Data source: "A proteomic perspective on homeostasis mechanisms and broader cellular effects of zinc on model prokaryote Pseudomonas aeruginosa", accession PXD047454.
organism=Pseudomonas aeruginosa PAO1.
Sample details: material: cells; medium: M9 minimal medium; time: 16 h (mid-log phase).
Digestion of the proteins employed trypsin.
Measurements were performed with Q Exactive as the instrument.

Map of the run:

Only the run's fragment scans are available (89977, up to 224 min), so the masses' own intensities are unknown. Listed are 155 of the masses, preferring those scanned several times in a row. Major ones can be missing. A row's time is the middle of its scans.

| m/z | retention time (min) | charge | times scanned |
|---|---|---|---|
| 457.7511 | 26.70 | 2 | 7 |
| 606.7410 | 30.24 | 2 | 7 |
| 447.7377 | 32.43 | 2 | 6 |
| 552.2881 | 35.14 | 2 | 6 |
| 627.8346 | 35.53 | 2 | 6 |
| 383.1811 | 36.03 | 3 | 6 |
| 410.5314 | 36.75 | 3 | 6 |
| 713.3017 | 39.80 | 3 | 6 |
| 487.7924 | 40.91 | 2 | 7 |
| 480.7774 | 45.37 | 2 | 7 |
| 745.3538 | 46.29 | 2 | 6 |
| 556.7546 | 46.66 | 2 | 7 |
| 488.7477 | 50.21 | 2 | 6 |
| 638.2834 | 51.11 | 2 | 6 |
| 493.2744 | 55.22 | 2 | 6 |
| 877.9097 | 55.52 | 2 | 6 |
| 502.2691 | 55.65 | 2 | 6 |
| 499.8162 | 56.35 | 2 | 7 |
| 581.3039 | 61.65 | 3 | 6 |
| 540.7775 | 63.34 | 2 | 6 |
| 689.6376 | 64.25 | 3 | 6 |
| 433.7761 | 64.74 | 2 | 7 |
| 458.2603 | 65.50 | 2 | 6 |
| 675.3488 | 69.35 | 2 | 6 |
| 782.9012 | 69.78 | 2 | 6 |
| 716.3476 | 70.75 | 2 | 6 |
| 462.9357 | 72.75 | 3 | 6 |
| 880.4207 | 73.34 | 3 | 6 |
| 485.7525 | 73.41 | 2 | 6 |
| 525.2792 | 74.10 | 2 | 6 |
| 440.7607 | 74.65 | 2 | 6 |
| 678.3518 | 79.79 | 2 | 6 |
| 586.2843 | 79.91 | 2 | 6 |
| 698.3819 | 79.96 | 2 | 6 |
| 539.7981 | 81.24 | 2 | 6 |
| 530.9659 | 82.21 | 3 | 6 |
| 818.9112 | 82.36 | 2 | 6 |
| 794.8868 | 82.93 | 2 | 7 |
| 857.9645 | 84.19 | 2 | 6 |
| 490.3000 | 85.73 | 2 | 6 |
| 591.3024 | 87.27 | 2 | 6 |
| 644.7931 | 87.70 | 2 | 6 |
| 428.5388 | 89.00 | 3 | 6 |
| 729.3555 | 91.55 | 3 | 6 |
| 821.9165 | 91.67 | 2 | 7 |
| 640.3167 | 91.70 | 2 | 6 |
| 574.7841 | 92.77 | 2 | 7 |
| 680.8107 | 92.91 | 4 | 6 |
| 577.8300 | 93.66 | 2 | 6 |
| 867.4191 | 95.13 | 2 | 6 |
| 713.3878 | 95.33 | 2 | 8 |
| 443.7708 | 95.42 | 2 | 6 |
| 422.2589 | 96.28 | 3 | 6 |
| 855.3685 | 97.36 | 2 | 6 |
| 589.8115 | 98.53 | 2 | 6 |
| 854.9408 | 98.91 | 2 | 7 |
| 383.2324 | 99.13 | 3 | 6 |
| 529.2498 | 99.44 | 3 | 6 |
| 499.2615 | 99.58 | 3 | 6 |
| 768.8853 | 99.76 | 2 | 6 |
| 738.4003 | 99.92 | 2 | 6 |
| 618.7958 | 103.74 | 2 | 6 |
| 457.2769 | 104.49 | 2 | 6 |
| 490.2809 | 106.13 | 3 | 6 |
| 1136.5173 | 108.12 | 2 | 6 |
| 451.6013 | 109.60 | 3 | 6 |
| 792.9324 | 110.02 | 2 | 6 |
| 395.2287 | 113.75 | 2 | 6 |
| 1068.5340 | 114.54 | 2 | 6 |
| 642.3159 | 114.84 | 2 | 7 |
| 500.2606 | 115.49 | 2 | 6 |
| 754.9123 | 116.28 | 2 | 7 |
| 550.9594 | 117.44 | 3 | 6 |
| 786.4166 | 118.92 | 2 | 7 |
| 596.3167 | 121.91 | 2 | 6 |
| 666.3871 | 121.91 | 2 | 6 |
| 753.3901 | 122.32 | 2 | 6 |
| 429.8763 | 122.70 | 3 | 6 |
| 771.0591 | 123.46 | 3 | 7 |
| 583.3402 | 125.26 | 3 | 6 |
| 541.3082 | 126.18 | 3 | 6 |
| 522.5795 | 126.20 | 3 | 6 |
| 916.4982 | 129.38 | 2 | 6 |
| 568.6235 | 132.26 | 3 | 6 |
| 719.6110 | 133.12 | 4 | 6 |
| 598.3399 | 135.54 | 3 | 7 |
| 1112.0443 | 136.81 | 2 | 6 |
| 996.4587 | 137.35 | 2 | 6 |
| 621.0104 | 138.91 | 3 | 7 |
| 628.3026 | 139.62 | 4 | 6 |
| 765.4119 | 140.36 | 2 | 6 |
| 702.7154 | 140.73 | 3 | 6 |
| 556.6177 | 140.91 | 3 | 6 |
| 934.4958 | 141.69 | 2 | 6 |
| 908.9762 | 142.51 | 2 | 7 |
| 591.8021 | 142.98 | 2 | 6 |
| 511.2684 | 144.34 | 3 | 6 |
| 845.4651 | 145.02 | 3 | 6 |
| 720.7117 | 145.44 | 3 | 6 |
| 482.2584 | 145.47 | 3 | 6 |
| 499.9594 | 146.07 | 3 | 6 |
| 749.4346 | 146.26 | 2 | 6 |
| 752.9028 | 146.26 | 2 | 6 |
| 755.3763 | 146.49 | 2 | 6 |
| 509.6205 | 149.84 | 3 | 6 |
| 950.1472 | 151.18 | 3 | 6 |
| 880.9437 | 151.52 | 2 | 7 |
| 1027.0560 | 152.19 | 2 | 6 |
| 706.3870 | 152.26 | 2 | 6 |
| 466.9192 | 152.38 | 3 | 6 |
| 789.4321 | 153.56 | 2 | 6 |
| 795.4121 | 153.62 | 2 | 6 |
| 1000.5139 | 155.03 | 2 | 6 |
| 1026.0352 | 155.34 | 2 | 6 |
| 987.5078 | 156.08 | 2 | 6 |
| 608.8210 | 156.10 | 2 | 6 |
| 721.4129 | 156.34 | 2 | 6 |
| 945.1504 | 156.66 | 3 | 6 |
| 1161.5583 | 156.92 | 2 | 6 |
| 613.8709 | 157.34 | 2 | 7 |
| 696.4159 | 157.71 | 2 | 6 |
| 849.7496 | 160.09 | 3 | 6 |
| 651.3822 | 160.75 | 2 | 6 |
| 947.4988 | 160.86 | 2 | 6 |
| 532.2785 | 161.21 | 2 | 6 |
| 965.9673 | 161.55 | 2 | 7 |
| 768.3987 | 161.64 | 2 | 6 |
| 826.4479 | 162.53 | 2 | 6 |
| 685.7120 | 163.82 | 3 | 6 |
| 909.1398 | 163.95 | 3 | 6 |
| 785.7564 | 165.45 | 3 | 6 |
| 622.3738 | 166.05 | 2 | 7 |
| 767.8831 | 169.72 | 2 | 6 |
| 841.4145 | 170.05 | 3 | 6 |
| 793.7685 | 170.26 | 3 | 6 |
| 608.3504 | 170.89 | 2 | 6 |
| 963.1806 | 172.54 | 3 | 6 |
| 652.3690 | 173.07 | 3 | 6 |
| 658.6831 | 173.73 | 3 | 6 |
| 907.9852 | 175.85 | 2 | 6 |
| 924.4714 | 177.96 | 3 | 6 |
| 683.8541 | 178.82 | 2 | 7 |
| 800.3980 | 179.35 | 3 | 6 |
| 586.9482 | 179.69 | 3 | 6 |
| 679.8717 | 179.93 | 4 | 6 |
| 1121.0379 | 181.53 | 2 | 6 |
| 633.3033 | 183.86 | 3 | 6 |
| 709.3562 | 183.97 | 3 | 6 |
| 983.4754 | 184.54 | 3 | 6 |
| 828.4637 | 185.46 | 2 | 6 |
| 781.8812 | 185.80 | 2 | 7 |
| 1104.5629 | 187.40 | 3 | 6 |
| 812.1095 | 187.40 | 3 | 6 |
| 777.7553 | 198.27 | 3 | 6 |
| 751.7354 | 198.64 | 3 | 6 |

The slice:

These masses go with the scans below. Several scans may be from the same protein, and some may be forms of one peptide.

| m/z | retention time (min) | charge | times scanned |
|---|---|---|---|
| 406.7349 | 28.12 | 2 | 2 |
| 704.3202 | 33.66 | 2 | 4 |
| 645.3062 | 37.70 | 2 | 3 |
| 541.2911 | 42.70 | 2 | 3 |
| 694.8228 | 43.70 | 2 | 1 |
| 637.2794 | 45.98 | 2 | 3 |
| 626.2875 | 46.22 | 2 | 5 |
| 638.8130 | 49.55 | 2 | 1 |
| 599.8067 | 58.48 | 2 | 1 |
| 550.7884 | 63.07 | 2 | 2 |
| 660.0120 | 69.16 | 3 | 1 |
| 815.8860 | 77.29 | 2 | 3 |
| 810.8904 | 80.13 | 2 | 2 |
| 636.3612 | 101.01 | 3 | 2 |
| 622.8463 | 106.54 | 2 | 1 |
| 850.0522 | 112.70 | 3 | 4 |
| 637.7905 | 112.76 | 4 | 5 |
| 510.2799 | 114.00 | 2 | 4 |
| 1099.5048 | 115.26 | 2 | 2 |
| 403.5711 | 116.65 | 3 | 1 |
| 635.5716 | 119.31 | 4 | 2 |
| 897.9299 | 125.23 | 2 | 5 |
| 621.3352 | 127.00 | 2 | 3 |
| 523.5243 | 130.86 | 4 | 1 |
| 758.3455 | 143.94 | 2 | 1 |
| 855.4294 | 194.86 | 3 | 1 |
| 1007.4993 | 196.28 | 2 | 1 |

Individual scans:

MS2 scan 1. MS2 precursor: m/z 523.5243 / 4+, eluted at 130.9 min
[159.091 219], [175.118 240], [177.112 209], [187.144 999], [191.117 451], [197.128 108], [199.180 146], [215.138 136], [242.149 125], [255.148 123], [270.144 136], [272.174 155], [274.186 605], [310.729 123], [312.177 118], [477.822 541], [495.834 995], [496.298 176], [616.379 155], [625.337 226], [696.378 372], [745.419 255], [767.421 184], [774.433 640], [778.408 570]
Peak assignments: 175.118 (y1) | 187.144 (a2) | 197.128 (b2-H2O) | 215.138 (b2) | 312.177 (y2) | 496.298 (y4) | 625.337 (y5) | 696.378 (y6) | 767.421 (y7)
ID: TLQAVVDHGGFAQAAEALHR
Confidence in the match: 90%

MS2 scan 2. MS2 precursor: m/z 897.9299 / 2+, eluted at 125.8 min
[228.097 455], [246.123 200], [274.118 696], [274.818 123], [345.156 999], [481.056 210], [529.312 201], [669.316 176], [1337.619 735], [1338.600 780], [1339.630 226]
Peak assignments: 246.123 (a2) | 274.118 (b2) | 345.156 (b3) | 669.316 (y12++) | 1337.619 (y12)
ID: SWALPASESEYQEGIK
Confidence in the match: 60%
Also possible: something unlisted, 40%

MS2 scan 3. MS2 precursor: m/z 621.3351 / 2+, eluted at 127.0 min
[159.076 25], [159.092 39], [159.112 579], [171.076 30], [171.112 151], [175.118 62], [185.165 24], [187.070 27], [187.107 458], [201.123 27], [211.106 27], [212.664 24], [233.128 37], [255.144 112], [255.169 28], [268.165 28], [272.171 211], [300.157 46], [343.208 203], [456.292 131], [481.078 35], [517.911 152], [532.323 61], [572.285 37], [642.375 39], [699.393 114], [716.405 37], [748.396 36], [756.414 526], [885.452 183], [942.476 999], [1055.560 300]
Peak assignments: 159.076 (int(GE-CO)) | 159.092 (immonium W) | 159.112 (a2) | 171.112 (int(IG)) | 175.118 (y1) | 187.070 (int(GE)) | 187.107 (b2) | 255.144 (y2-NH3) | 272.171 (y2) | 300.157 (int(IGE)) | 343.208 (y3) | 456.292 (y4) | 642.375 (y5) | 699.393 (y6) | 756.414 (y7) | 885.452 (y8) | 942.476 (y9) | 1055.560 (y10)
ID: SVIGEGGWLAPR
Confidence in the match: 99%

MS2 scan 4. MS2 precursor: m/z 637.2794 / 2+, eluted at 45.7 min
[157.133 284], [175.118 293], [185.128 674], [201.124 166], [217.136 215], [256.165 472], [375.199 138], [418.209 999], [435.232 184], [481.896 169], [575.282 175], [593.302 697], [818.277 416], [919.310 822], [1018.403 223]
Peak assignments: 157.133 (a2) | 185.128 (b2) | 201.124 (int(VT)) | 256.165 (b3) | 818.277 (y9)
ID: LAAVTSSGDASSDA + a sodium ion in place of a proton (+21.982 Da) (site open)
Confidence in the match: 40%
Also possible: something unlisted, 60%

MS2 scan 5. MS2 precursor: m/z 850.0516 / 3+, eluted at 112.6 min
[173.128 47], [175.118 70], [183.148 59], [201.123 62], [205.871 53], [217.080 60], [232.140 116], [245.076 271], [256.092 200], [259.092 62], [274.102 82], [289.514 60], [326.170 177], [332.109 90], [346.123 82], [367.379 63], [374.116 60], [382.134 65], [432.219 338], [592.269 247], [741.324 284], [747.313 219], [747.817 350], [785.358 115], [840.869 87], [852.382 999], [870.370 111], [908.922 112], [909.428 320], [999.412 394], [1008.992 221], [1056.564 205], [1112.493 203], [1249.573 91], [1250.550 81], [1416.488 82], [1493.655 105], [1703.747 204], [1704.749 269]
Peak assignments: 173.128 (int(SL-CO)) | 175.118 (y1) | 201.123 (int(SL)) | 217.080 (int(ES)) | 232.140 (y2) | 245.076 (int(DE)) | 256.092 (b3-H2O) | 259.092 (int(EE)) | 274.102 (b3) | 326.170 (int(PID)) | 332.109 (int(SDE)) | 346.123 (int(EES)) | 374.116 (int(DEE)) | 382.134 (int(DEH)) | 432.219 (y4) | 592.269 (int(PIDEH)) | 741.324 (y7) | 747.313 (y13++) | 747.817 (y13++ iso1) | 852.382 (y15++) | 870.370 (y8) | 908.922 (y16++) | 999.412 (y9) | 1008.992 (y18++) | 1112.493 (y10) | 1703.747 (y15) | 1704.749 (y15 iso1)
ID: ASDEESLLPIDEHIEEGHDAEGR
Confidence in the match: 99%

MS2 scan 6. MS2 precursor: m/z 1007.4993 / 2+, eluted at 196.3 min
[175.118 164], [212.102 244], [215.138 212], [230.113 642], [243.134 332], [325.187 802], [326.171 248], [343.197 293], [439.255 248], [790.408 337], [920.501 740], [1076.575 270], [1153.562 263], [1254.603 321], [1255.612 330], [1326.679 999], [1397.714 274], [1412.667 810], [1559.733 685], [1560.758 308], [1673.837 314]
Peak assignments: no ion series assigned
ID: none found

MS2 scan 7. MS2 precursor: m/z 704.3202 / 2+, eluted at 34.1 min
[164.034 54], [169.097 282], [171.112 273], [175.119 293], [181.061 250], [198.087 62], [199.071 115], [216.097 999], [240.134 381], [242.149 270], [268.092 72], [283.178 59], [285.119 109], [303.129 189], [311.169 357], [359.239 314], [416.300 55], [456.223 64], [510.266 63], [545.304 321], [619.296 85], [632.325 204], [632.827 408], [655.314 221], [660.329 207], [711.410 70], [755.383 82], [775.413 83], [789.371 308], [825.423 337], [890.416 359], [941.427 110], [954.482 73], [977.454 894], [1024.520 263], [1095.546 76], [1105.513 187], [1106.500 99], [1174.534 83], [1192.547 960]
Peak assignments: 175.119 (y1) | 198.087 (b2-H2O) | 199.071 (b2-NH3) | 216.097 (b2) | 285.119 (b3-H2O) | 303.129 (b3) | 359.239 (y3) | 545.304 (y5) | 660.329 (y6) | 789.371 (y7) | 890.416 (y8) | 977.454 (y9) | 1105.513 (y10) | 1174.534 (y11-H2O) | 1192.547 (y11)
ID: SQSQSTEDADLAR
Confidence in the match: 99%

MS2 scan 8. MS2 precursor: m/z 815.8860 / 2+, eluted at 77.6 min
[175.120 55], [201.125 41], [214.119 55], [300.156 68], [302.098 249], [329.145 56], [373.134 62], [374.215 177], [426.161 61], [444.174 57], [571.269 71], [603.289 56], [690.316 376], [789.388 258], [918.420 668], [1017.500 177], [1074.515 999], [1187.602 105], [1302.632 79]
Peak assignments: 175.120 (y1) | 214.119 (b3) | 302.098 (int(ADD)) | 329.145 (b4) | 373.134 (int(AADD)) | 374.215 (y3) | 426.161 (b5-H2O) | 444.174 (b5) | 603.289 (y5) | 690.316 (y6) | 789.388 (y7) | 918.420 (y8) | 1017.500 (y9) | 1074.515 (y10) | 1187.602 (y11) | 1302.632 (y12)
ID: AAADDLGVEVSNDQAR
Confidence in the match: 99%

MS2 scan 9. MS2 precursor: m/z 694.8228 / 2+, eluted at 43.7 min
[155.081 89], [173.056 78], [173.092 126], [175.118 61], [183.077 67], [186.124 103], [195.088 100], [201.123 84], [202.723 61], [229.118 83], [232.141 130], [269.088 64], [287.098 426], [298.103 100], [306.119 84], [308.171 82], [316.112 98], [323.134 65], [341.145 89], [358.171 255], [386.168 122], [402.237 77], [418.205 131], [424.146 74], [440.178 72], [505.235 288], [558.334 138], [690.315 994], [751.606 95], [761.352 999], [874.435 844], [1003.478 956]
Peak assignments: 173.056 (b2) | 175.118 (y1) | 201.123 (int(VE-CO)) | 229.118 (int(VE)) | 232.141 (y2) | 269.088 (b3-H2O) | 287.098 (b3) | 358.171 (a4) | 386.168 (b4) | 418.205 (y4) | 505.235 (y5) | 690.315 (y7) | 761.352 (y8) | 874.435 (y9) | 1003.478 (y10)
ID: GDNVELAGQSGEGR
Confidence in the match: 99%

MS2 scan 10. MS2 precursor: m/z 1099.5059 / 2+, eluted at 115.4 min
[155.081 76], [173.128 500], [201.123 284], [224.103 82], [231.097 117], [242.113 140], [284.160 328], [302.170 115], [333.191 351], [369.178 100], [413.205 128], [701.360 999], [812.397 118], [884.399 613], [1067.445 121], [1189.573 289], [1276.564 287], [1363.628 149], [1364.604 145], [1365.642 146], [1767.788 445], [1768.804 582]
Peak assignments: 155.081 (int(PG)) | 173.128 (a2) | 201.123 (b2) | 224.103 (int(PGS-H2O)) | 231.097 (int(TE)) | 242.113 (int(PGS)) | 284.160 (b3-H2O) | 302.170 (b3) | 333.191 (y2) | 369.178 (int(PAAE)) | 413.205 (b4-H2O) | 701.360 (y6) | 812.397 (y7-NH3) | 884.399 (y17++) | 1189.573 (y11) | 1363.628 (y13) | 1767.788 (y17) | 1768.804 (y17 iso1)
ID: SITEPGSYSSGTAMQPAAEWK
Confidence in the match: 90%

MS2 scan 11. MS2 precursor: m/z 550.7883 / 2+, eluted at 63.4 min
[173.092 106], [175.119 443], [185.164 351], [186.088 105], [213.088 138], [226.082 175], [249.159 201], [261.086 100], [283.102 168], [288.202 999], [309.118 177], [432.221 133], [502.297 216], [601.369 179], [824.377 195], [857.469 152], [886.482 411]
Peak assignments: 175.119 (y1) | 226.082 (b2-H2O) | 283.102 (b3-H2O) | 288.202 (y2) | 502.297 (y4) | 601.369 (y5)
ID: ENGAQVVDIR
Confidence in the match: 99%

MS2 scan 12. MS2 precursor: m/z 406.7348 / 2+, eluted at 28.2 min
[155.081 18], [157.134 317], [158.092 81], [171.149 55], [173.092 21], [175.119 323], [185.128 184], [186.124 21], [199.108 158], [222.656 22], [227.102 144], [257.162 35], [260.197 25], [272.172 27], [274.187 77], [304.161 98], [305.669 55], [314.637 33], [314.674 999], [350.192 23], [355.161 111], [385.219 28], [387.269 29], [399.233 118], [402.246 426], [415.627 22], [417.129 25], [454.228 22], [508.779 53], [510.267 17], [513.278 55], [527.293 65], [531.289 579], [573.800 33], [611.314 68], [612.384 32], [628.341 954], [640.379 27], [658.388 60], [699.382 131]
Peak assignments: 157.134 (a2) | 158.092 (y1-NH3) | 175.119 (y1) | 185.128 (b2) | 199.108 (int(PE-CO)) | 227.102 (int(PE)) | 257.162 (y2-NH3) | 274.187 (y2) | 305.669 (y5-H2O++) | 314.674 (y5++) | 350.192 (y6++) | 355.161 (int(PEQ)) | 385.219 (y3-NH3) | 402.246 (y3) | 454.228 (int(PEQV)) | 513.278 (y4-H2O) | 531.289 (y4) | 611.314 (y5-NH3) | 628.341 (y5) | 699.382 (y6)
ID: IAPEQVR
Confidence in the match: 99%

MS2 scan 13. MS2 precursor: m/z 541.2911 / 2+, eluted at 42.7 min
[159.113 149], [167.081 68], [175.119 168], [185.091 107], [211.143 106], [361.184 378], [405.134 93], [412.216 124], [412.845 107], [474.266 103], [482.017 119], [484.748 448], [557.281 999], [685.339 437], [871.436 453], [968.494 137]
Peak assignments: 167.081 (int(PS-H2O)) | 175.119 (y1) | 185.091 (int(PS)) | 211.143 (b2) | 412.216 (int(PSVQ)) | 484.748 (y9++) | 557.281 (y5) | 685.339 (y6) | 871.436 (y8) | 968.494 (y9)
ID: LPSVQPNNGR
Confidence in the match: 99%

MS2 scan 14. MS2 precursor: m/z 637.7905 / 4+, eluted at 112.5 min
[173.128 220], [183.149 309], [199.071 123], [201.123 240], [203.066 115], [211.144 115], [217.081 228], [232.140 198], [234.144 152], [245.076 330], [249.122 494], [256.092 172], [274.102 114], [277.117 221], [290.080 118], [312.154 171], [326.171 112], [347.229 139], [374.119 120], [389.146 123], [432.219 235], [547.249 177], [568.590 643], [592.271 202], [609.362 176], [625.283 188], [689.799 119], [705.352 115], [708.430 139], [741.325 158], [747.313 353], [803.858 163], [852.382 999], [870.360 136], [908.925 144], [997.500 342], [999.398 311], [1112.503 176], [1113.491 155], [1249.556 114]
The same neutral mass as scan 5, at another charge and at about the same time. Shared peaks include scan 5's y4, y7, y8, y9, y10, y13++, y15++ and y16++.
Peak assignments: 173.128 (int(SL-CO)) | 183.149 (int(LP-CO)) | 199.071 (int(ES-H2O)) | 201.123 (int(SL)) | 203.066 (int(SD)) | 211.144 (int(LP)) | 217.081 (int(ES)) | 232.140 (y2) | 245.076 (int(DE)) | 256.092 (b3-H2O) | 274.102 (b3) | 326.171 (int(PID)) | 374.119 (int(DEE)) | 432.219 (y4) | 547.249 (y5) | 568.590 (y15+++) | 592.271 (int(PIDEH)) | 625.283 (y11++) | 689.799 (y12++) | 705.352 (int(PIDEHI)) | 741.325 (y7) | 747.313 (y13++) | 803.858 (y14++) | 852.382 (y15++) | 870.360 (y8) | 908.925 (y16++) | 999.398 (y9) | 1112.503 (y10) | 1249.556 (y11)
ID: ASDEESLLPIDEHIEEGHDAEGR
Confidence in the match: 99%

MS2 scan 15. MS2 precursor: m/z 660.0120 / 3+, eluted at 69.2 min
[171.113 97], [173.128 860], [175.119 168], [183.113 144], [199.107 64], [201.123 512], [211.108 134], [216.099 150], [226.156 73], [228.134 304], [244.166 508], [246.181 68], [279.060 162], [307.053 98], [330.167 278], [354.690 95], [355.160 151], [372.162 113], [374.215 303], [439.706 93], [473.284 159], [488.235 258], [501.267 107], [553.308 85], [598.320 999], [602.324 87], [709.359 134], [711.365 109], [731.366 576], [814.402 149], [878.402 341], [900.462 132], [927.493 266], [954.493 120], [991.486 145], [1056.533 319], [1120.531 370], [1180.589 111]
Peak assignments: 211.108 (b2-NH3) | 226.156 (y2-H2O) | 228.134 (b2) | 244.166 (y2) | 354.690 (y7-H2O++) | 355.160 (int(PGEA)) | 501.267 (y5) | 598.320 (y6) | 709.359 (y7-NH3) | 954.493 (y9) | 1180.589 (y11)
ID: LNTNIKNPEEVQPGEAPK
Confidence in the match: 90%

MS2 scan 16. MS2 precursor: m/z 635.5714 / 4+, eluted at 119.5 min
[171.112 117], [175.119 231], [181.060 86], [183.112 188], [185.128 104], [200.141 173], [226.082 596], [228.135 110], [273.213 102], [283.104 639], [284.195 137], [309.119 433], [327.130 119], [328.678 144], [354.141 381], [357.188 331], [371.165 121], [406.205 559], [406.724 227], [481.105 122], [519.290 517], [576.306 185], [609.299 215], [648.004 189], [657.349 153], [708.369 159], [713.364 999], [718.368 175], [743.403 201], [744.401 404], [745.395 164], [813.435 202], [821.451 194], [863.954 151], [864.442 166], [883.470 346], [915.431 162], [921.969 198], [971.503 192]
Peak assignments: 171.112 (int(AV)) | 175.119 (y1) | 200.141 (int(QV-CO)) | 226.082 (b2-H2O) | 228.135 (int(QV)) | 283.104 (b3-H2O) | 328.678 (y6++) | 354.141 (b4-H2O) | 357.188 (y7++) | 371.165 (int(NGAQ)) | 406.205 (y4) | 406.724 (y8++) | 519.290 (y5) | 576.306 (y16+++) | 713.364 (y7) | 863.954 (y16++) | 883.470 (y9)
ID: ENGAQVVDIRDPQSFAVGHISGSR
Confidence in the match: 90%

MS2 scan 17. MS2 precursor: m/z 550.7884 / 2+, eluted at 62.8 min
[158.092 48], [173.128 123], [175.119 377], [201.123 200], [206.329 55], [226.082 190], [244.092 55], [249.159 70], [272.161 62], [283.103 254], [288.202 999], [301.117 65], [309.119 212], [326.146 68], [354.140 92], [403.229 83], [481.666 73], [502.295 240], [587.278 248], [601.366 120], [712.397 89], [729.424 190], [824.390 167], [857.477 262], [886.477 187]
The same precursor as scan 11. Recurring here: scan 11's y1, y2, y4 and y5.
Peak assignments: 158.092 (y1-NH3) | 175.119 (y1) | 226.082 (b2-H2O) | 244.092 (b2) | 283.103 (b3-H2O) | 288.202 (y2) | 301.117 (b3) | 354.140 (b4-H2O) | 403.229 (y3) | 502.295 (y4) | 601.366 (y5) | 712.397 (y6-NH3) | 729.424 (y6) | 857.477 (y8)
ID: ENGAQVVDIR
Confidence in the match: 99%

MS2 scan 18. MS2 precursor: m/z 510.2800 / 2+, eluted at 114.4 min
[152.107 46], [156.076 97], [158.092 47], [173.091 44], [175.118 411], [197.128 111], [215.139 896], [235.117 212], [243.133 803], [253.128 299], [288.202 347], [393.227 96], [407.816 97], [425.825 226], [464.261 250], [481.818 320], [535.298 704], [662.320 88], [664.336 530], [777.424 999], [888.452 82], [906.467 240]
Peak assignments: 158.092 (y1-NH3) | 175.118 (y1) | 215.139 (a2) | 243.133 (b2) | 393.227 (y3) | 464.261 (y4) | 535.298 (y5) | 664.336 (y6) | 777.424 (y7) | 888.452 (y8-H2O) | 906.467 (y8)
ID: LELEAAAFR
Confidence in the match: 99%

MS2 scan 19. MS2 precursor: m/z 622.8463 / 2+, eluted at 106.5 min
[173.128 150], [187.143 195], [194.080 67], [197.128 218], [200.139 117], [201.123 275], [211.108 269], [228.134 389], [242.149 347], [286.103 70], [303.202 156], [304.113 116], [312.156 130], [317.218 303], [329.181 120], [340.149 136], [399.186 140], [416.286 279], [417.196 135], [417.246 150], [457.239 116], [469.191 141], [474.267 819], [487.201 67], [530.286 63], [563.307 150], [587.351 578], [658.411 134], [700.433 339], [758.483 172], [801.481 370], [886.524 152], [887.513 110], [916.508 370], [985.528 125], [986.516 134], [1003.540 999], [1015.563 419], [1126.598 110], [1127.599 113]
Peak assignments: 173.128 (int(LS-CO)) | 201.123 (int(LS)) | 242.149 (b3) | 286.103 (int(SDT-H2O)) | 303.202 (y3) | 304.113 (int(SDT)) | 329.181 (b4) | 417.196 (int(LSDT)) | 417.246 (y4) | 457.239 (y5-NH3) | 474.267 (y5) | 587.351 (y6) | 700.433 (y7) | 801.481 (y8) | 916.508 (y9) | 985.528 (y10-H2O) | 986.516 (y10-NH3) | 1003.540 (y10)
ID: GALSDTLIGNGVK
Confidence in the match: 99%
Probable second peptide in the scan: VQEEVEIVGIK (2+, m/z 621.85): 228.134 (b2) | 317.218 (y3) | 416.286 (y4) | 658.411 (y6) | 886.524 (y8) | 1015.563 (y9)

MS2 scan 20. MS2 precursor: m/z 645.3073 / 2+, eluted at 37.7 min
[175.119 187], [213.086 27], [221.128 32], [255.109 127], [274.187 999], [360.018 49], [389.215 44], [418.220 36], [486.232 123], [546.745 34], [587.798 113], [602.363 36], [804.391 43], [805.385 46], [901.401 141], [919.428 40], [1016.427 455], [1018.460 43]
Peak assignments: 175.119 (y1) | 255.109 (b2-NH3) | 274.187 (y2) | 389.215 (y3) | 486.232 (b4) | 587.798 (y10++) | 804.391 (y7) | 901.401 (b8) | 1016.427 (b9)
ID: DRVDNSVDDVR
Confidence in the match: 99%

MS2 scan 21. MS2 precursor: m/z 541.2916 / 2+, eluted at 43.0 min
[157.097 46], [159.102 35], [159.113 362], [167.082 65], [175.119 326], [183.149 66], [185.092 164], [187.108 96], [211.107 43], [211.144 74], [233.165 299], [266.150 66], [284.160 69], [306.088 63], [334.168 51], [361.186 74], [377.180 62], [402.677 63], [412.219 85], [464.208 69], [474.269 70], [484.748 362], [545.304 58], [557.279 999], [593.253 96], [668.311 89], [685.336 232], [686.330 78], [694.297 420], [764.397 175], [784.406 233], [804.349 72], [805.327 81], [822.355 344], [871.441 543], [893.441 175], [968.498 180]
Same precursor as scan 13 and at about the same time. The peaks in common include that scan's b2, y1, y5, y6, y8, y9 and y9++.
Peak assignments: 157.097 (int(PS-CO)) | 159.113 (int(SV-CO)) | 167.082 (int(PS-H2O)) | 175.119 (y1) | 183.149 (a2) | 185.092 (int(PS)) | 187.108 (int(SV)) | 211.144 (b2) | 266.150 (int(PSV-H2O)) | 284.160 (int(PSV)) | 412.219 (int(PSVQ)) | 484.748 (y9++) | 557.279 (y5) | 668.311 (y6-NH3) | 685.336 (y6) | 784.406 (y7) | 871.441 (y8) | 968.498 (y9)
ID: LPSVQPNNGR
Confidence in the match: 99%
Probable second peptide in the scan: LFQTESSDR (2+, m/z 541.76): 377.180 (y3) | 464.208 (y4) | 593.253 (y5) | 694.297 (y6) | 822.355 (y7)

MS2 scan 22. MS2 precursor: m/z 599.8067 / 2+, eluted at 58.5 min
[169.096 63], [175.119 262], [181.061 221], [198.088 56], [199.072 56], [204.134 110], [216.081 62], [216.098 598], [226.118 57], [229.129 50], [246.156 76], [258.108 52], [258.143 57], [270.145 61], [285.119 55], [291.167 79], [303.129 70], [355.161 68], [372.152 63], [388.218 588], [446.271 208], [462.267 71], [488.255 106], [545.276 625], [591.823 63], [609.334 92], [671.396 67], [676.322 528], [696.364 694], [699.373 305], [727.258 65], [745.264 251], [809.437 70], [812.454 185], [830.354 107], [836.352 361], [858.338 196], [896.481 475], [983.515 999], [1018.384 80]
Peak assignments: 175.119 (y1) | 198.088 (b2-H2O) | 199.072 (b2-NH3) | 216.098 (b2) | 229.129 (y2-NH3) | 246.156 (y2) | 285.119 (b3-H2O) | 303.129 (b3) | 372.152 (b4-H2O) | 446.271 (y4) | 609.334 (y5) | 696.364 (y6) | 896.481 (y8) | 983.515 (y9)
ID: SQSSISYTVAR
Confidence in the match: 99%

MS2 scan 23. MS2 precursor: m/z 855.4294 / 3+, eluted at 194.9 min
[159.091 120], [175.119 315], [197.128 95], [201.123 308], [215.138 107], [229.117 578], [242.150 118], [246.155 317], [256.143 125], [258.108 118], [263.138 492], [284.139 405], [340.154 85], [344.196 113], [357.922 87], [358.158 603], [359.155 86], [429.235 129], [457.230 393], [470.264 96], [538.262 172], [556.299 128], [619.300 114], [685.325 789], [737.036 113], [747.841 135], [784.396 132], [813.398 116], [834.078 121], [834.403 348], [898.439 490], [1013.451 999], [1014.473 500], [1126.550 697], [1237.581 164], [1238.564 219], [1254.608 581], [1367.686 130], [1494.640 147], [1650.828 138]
Peak assignments: 159.091 (immonium W) | 175.119 (y1) | 201.123 (a2) | 229.117 (b2) | 242.150 (int(LQ)) | 246.155 (y2) | 256.143 (int(PW-CO)) | 258.108 (int(QE)) | 284.139 (int(PW)) | 340.154 (b3-H2O) | 358.158 (b3) | 359.155 (int(QET)) | 429.235 (a4) | 457.230 (b4) | 538.262 (y4) | 556.299 (b5) | 619.300 (y10-NH3++) | 685.325 (y5) | 784.396 (y6) | 813.398 (b7) | 898.439 (y7) | 1013.451 (y8) | 1126.550 (y9) | 1237.581 (y10-NH3) | 1254.608 (y10) | 1367.686 (y11) | 1650.828 (y13)
ID: VEEVVQETPWLQIDNVFYEAR
Confidence in the match: 99%

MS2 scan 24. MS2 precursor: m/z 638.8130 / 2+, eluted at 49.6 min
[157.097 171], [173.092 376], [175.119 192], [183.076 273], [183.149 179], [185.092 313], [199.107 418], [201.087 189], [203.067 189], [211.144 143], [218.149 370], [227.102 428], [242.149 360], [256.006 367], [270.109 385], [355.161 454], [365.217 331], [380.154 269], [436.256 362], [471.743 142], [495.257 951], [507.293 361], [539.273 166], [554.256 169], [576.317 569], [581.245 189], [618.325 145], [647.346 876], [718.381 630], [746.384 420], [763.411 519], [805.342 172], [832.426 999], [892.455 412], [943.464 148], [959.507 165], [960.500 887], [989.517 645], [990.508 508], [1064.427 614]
Peak assignments: 173.092 (a2) | 183.076 (b2-H2O) | 201.087 (b2) | 218.149 (y2) | 270.109 (b3-H2O) | 355.161 (int(PEQ)) | 365.217 (y3) | 436.256 (y4) | 495.257 (y9++) | 507.293 (y5) | 554.256 (int(PEQQA)) | 618.325 (y6-NH3) | 746.384 (y7-NH3) | 763.411 (y7) | 892.455 (y8)
ID: EASPEQQAAFAK
Confidence in the match: 99%

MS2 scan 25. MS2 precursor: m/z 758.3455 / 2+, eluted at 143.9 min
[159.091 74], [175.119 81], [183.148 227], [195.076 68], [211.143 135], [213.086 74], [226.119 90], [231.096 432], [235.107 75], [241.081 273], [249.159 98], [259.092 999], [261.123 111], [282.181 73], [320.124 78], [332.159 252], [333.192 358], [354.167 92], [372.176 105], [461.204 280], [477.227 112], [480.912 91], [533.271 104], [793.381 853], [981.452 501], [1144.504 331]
Peak assignments: 159.091 (immonium W) | 231.096 (a2) | 235.107 (int(YA)) | 241.081 (b2-H2O) | 259.092 (b2) | 261.123 (int(PY)) | 332.159 (int(PYA)) | 333.192 (y2) | 354.167 (b3-H2O) | 372.176 (b3) | 461.204 (int(PYAE)) | 533.271 (y4) | 793.381 (y6) | 981.452 (y8) | 1144.504 (y9)
ID: EEIYGMPYAEWK
Confidence in the match: 99%

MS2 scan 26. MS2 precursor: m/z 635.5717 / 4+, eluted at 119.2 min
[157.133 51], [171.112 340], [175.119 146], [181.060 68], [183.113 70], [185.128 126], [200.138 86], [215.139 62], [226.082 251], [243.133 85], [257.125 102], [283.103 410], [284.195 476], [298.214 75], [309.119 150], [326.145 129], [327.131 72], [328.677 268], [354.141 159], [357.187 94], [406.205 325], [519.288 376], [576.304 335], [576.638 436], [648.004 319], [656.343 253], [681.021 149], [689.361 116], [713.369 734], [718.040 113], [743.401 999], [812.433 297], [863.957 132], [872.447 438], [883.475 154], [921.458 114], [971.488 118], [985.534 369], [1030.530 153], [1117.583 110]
Same precursor as scan 16 and at about the same time. The peaks in common include that scan's y4, y5, y6++, y7, y7++, y9, y16++ and y16+++.
Peak assignments: 175.119 (y1) | 226.082 (b2-H2O) | 257.125 (int(GAQ)) | 283.103 (b3-H2O) | 328.677 (y6++) | 354.141 (b4-H2O) | 357.187 (y7++) | 406.205 (y4) | 519.288 (y5) | 576.304 (y16+++) | 576.638 (y16+++ iso1) | 656.343 (y6) | 713.369 (y7) | 812.433 (y8) | 863.957 (y16++) | 883.475 (y9) | 921.458 (y17++) | 1030.530 (y10) | 1117.583 (y11)
ID: ENGAQVVDIRDPQSFAVGHISGSR
Confidence in the match: 90%
Probable second peptide in the scan: VALLEPQELTR (2+, m/z 634.86): 171.112 (b2) | 284.195 (b3) | 743.401 (y6) | 872.447 (y7) | 985.534 (y8)

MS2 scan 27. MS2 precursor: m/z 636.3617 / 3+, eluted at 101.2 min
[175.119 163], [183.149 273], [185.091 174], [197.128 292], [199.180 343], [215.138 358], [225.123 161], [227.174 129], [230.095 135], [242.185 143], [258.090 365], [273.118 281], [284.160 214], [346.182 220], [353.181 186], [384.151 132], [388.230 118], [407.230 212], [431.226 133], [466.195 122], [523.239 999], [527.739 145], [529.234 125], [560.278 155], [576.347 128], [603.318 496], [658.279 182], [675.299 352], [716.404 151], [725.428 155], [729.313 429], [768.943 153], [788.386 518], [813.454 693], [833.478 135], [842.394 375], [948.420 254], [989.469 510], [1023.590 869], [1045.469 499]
Peak assignments: 175.119 (y1) | 215.138 (a2) | 225.123 (b2-H2O) | 273.118 (int(QSG)) | 353.181 (b3-H2O) | 388.230 (y4) | 407.230 (y8++) | 576.347 (y11++) | 603.318 (y6) | 716.404 (y7) | 725.428 (y14++) | 768.943 (y15++) | 813.454 (y8) | 1023.590 (y10)
ID: ELQSGQLKPLPLSQGGVR
Confidence in the match: 99%
Probable second peptide in the scan: IIPC(cam)LDVDNGR (2+, m/z 636.32): 227.174 (b2) | 346.182 (y3) | 560.278 (y5) | 675.299 (y6) | 788.386 (y7) | 948.420 (y8) | 1045.469 (y9)

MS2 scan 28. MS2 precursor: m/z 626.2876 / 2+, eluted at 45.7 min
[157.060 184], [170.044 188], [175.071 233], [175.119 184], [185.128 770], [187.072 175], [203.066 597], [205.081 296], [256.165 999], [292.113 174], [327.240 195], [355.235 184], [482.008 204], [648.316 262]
Peak assignments: 157.060 (int(SS-H2O)) | 175.071 (int(SS)) | 185.128 (b2) | 187.072 (y2-H2O) | 203.066 (int(SD)) | 205.081 (y2) | 256.165 (b3) | 292.113 (y3) | 327.240 (a4) | 355.235 (b4)
ID: LAAVTSSGDASSDA
Confidence in the match: 90%

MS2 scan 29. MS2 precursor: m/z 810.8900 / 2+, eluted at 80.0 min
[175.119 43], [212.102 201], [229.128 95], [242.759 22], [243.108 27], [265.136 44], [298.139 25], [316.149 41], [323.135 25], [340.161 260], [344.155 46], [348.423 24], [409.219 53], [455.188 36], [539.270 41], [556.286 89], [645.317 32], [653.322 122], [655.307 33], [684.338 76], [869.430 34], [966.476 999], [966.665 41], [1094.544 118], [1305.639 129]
Peak assignments: 175.119 (y1) | 212.102 (int(PN)) | 229.128 (y2-NH3) | 243.108 (int(NQ)) | 298.139 (b3-H2O) | 316.149 (b3) | 340.161 (int(PNQ)) | 409.219 (y3) | 455.188 (int(DPNQ)) | 539.270 (y4-NH3) | 556.286 (y4) | 653.322 (y11++) | 655.307 (b6) | 684.338 (y5) | 869.430 (y7) | 966.476 (y8) | 1094.544 (y9) | 1305.639 (y11)
ID: LSDPNQPNAQFYAR
Confidence in the match: 99%

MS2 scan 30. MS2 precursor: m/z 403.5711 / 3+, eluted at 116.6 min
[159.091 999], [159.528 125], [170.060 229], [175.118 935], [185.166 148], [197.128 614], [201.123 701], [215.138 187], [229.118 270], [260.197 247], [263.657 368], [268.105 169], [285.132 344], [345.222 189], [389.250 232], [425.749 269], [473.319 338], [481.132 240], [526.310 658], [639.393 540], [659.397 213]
Peak assignments: 175.118 (y1) | 215.138 (a2) | 263.657 (y4++) | 389.250 (y3) | 526.310 (y4) | 639.393 (y5)
ID: ELVEVLHTLR
Confidence in the match: 90%

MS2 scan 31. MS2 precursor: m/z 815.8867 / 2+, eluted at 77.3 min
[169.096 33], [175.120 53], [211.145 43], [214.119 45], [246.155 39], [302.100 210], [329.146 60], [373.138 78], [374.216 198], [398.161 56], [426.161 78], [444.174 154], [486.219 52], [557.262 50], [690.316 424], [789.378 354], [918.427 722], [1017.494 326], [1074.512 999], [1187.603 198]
Same precursor as scan 8 and at about the same time. The peaks in common include that scan's y1, y3, y6, y7, y8, y9, y10 and y11.
Peak assignments: 175.120 (y1) | 214.119 (b3) | 246.155 (y2) | 302.100 (int(ADD)) | 329.146 (b4) | 373.138 (int(AADD)) | 374.216 (y3) | 426.161 (b5-H2O) | 444.174 (b5) | 557.262 (b6) | 690.316 (y6) | 789.378 (y7) | 918.427 (y8) | 1017.494 (y9) | 1074.512 (y10) | 1187.603 (y11)
ID: AAADDLGVEVSNDQAR
Confidence in the match: 99%

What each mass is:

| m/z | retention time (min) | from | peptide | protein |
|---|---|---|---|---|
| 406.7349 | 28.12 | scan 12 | IAPEQVR | glpE |
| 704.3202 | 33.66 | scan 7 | SQSQSTEDADLAR | DUF2333 family protein (Q9HUW8) |
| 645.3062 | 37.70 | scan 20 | DRVDNSVDDVR | DUF2333 family protein (Q9HUW8) |
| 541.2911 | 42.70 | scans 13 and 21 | LPSVQPNNGR | opdH |
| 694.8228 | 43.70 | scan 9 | GDNVELAGQSGEGR | opdH |
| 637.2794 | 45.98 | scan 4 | LAAVTSSGDASSDA plus a sodium ion in place of a proton (+21.982 Da), site not determined (only a guess) | lpxD, if the peptide is right |
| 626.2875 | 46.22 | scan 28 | LAAVTSSGDASSDA | lpxD |
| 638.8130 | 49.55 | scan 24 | EASPEQQAAFAK | SMc04008-like domain-containing protein (Q9HYG6) |
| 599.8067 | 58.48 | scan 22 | SQSSISYTVAR | Probable transcriptional regulator (Q9HZ15) |
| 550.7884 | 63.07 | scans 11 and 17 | ENGAQVVDIR | glpE |
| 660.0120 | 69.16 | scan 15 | LNTNIKNPEEVQPGEAPK | DUF2333 family protein (Q9HUW8) |
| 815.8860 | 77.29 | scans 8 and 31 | AAADDLGVEVSNDQAR | SMc04008-like domain-containing protein (Q9HYG6) |
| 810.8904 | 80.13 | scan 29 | LSDPNQPNAQFYAR | DUF2333 family protein (Q9HUW8) |
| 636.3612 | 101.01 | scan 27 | ELQSGQLKPLPLSQGGVR | Probable transcriptional regulator (Q9HZ15) |
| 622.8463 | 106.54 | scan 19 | GALSDTLIGNGVK | lpxD |
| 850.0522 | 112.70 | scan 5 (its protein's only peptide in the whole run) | ASDEESLLPIDEHIEEGHDAEGR | pssA (rests on one peptide) |
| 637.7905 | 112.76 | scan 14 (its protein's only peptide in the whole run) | ASDEESLLPIDEHIEEGHDAEGR | pssA (rests on one peptide) |
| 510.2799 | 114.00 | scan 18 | LELEAAAFR | SMc04008-like domain-containing protein (Q9HYG6) |
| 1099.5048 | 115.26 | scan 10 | SITEPGSYSSGTAMQPAAEWK | lpxD |
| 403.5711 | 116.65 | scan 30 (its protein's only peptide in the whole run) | ELVEVLHTLR | 3'-phosphate/5'-hydroxy nucleic acid ligase (Q9HVK1) (rests on one peptide) |
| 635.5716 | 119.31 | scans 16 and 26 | ENGAQVVDIRDPQSFAVGHISGSR | glpE |
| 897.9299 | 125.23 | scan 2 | SWALPASESEYQEGIK (uncertain) | DUF2333 family protein (Q9HUW8), if the peptide is right |
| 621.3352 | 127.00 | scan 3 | SVIGEGGWLAPR | lpxD |
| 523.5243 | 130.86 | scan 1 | TLQAVVDHGGFAQAAEALHR | Probable transcriptional regulator (Q9HZ15) |
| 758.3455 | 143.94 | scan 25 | EEIYGMPYAEWK | SMc04008-like domain-containing protein (Q9HYG6) |
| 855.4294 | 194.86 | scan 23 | VEEVVQETPWLQIDNVFYEAR | DUF2333 family protein (Q9HUW8) |
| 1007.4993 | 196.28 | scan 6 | unlabelled | - |

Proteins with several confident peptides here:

- Scans 1, 22 and 27: 3 peptides of Probable transcriptional regulator (PA3225, Q9HZ15). These scans cover residues 13-43 and 247-264 of its 309 residues.
- Scans 3, 10, 19 and 28: 4 peptides of UDP-3-O-acylglucosamine N-acyltransferase (lpxD, Q9HXY6). These scans cover residues 149-160, 221-233, 297-317 and 340-353 of its 353 residues. Scan 4 may belong here too.
- Scans 7, 15, 20, 23 and 29: 5 peptides of DUF2333 family protein (PA4842, Q9HUW8). These scans cover residues 13-23, 141-153, 188-201 and 232-270 of its 356 residues. Scan 2 may belong here too.
- Scans 8, 18, 24, 25 and 31: 4 peptides of SMc04008-like domain-containing protein (PA3440, Q9HYG6). These scans cover residues 12-20, 54-81 and 87-98 of its 103 residues.
- Scans 9, 13 and 21: 2 peptides of Cis-aconitate porin OpdH (opdH, Q9I5H4). These scans cover residues 150-159 and 363-376 of its 427 residues.
- Scans 11, 12, 16, 17 and 26: 3 peptides of Thiosulfate sulfurtransferase GlpE (glpE, Q9I5U8). These scans cover residues 8-14 and 18-41 of its 110 residues.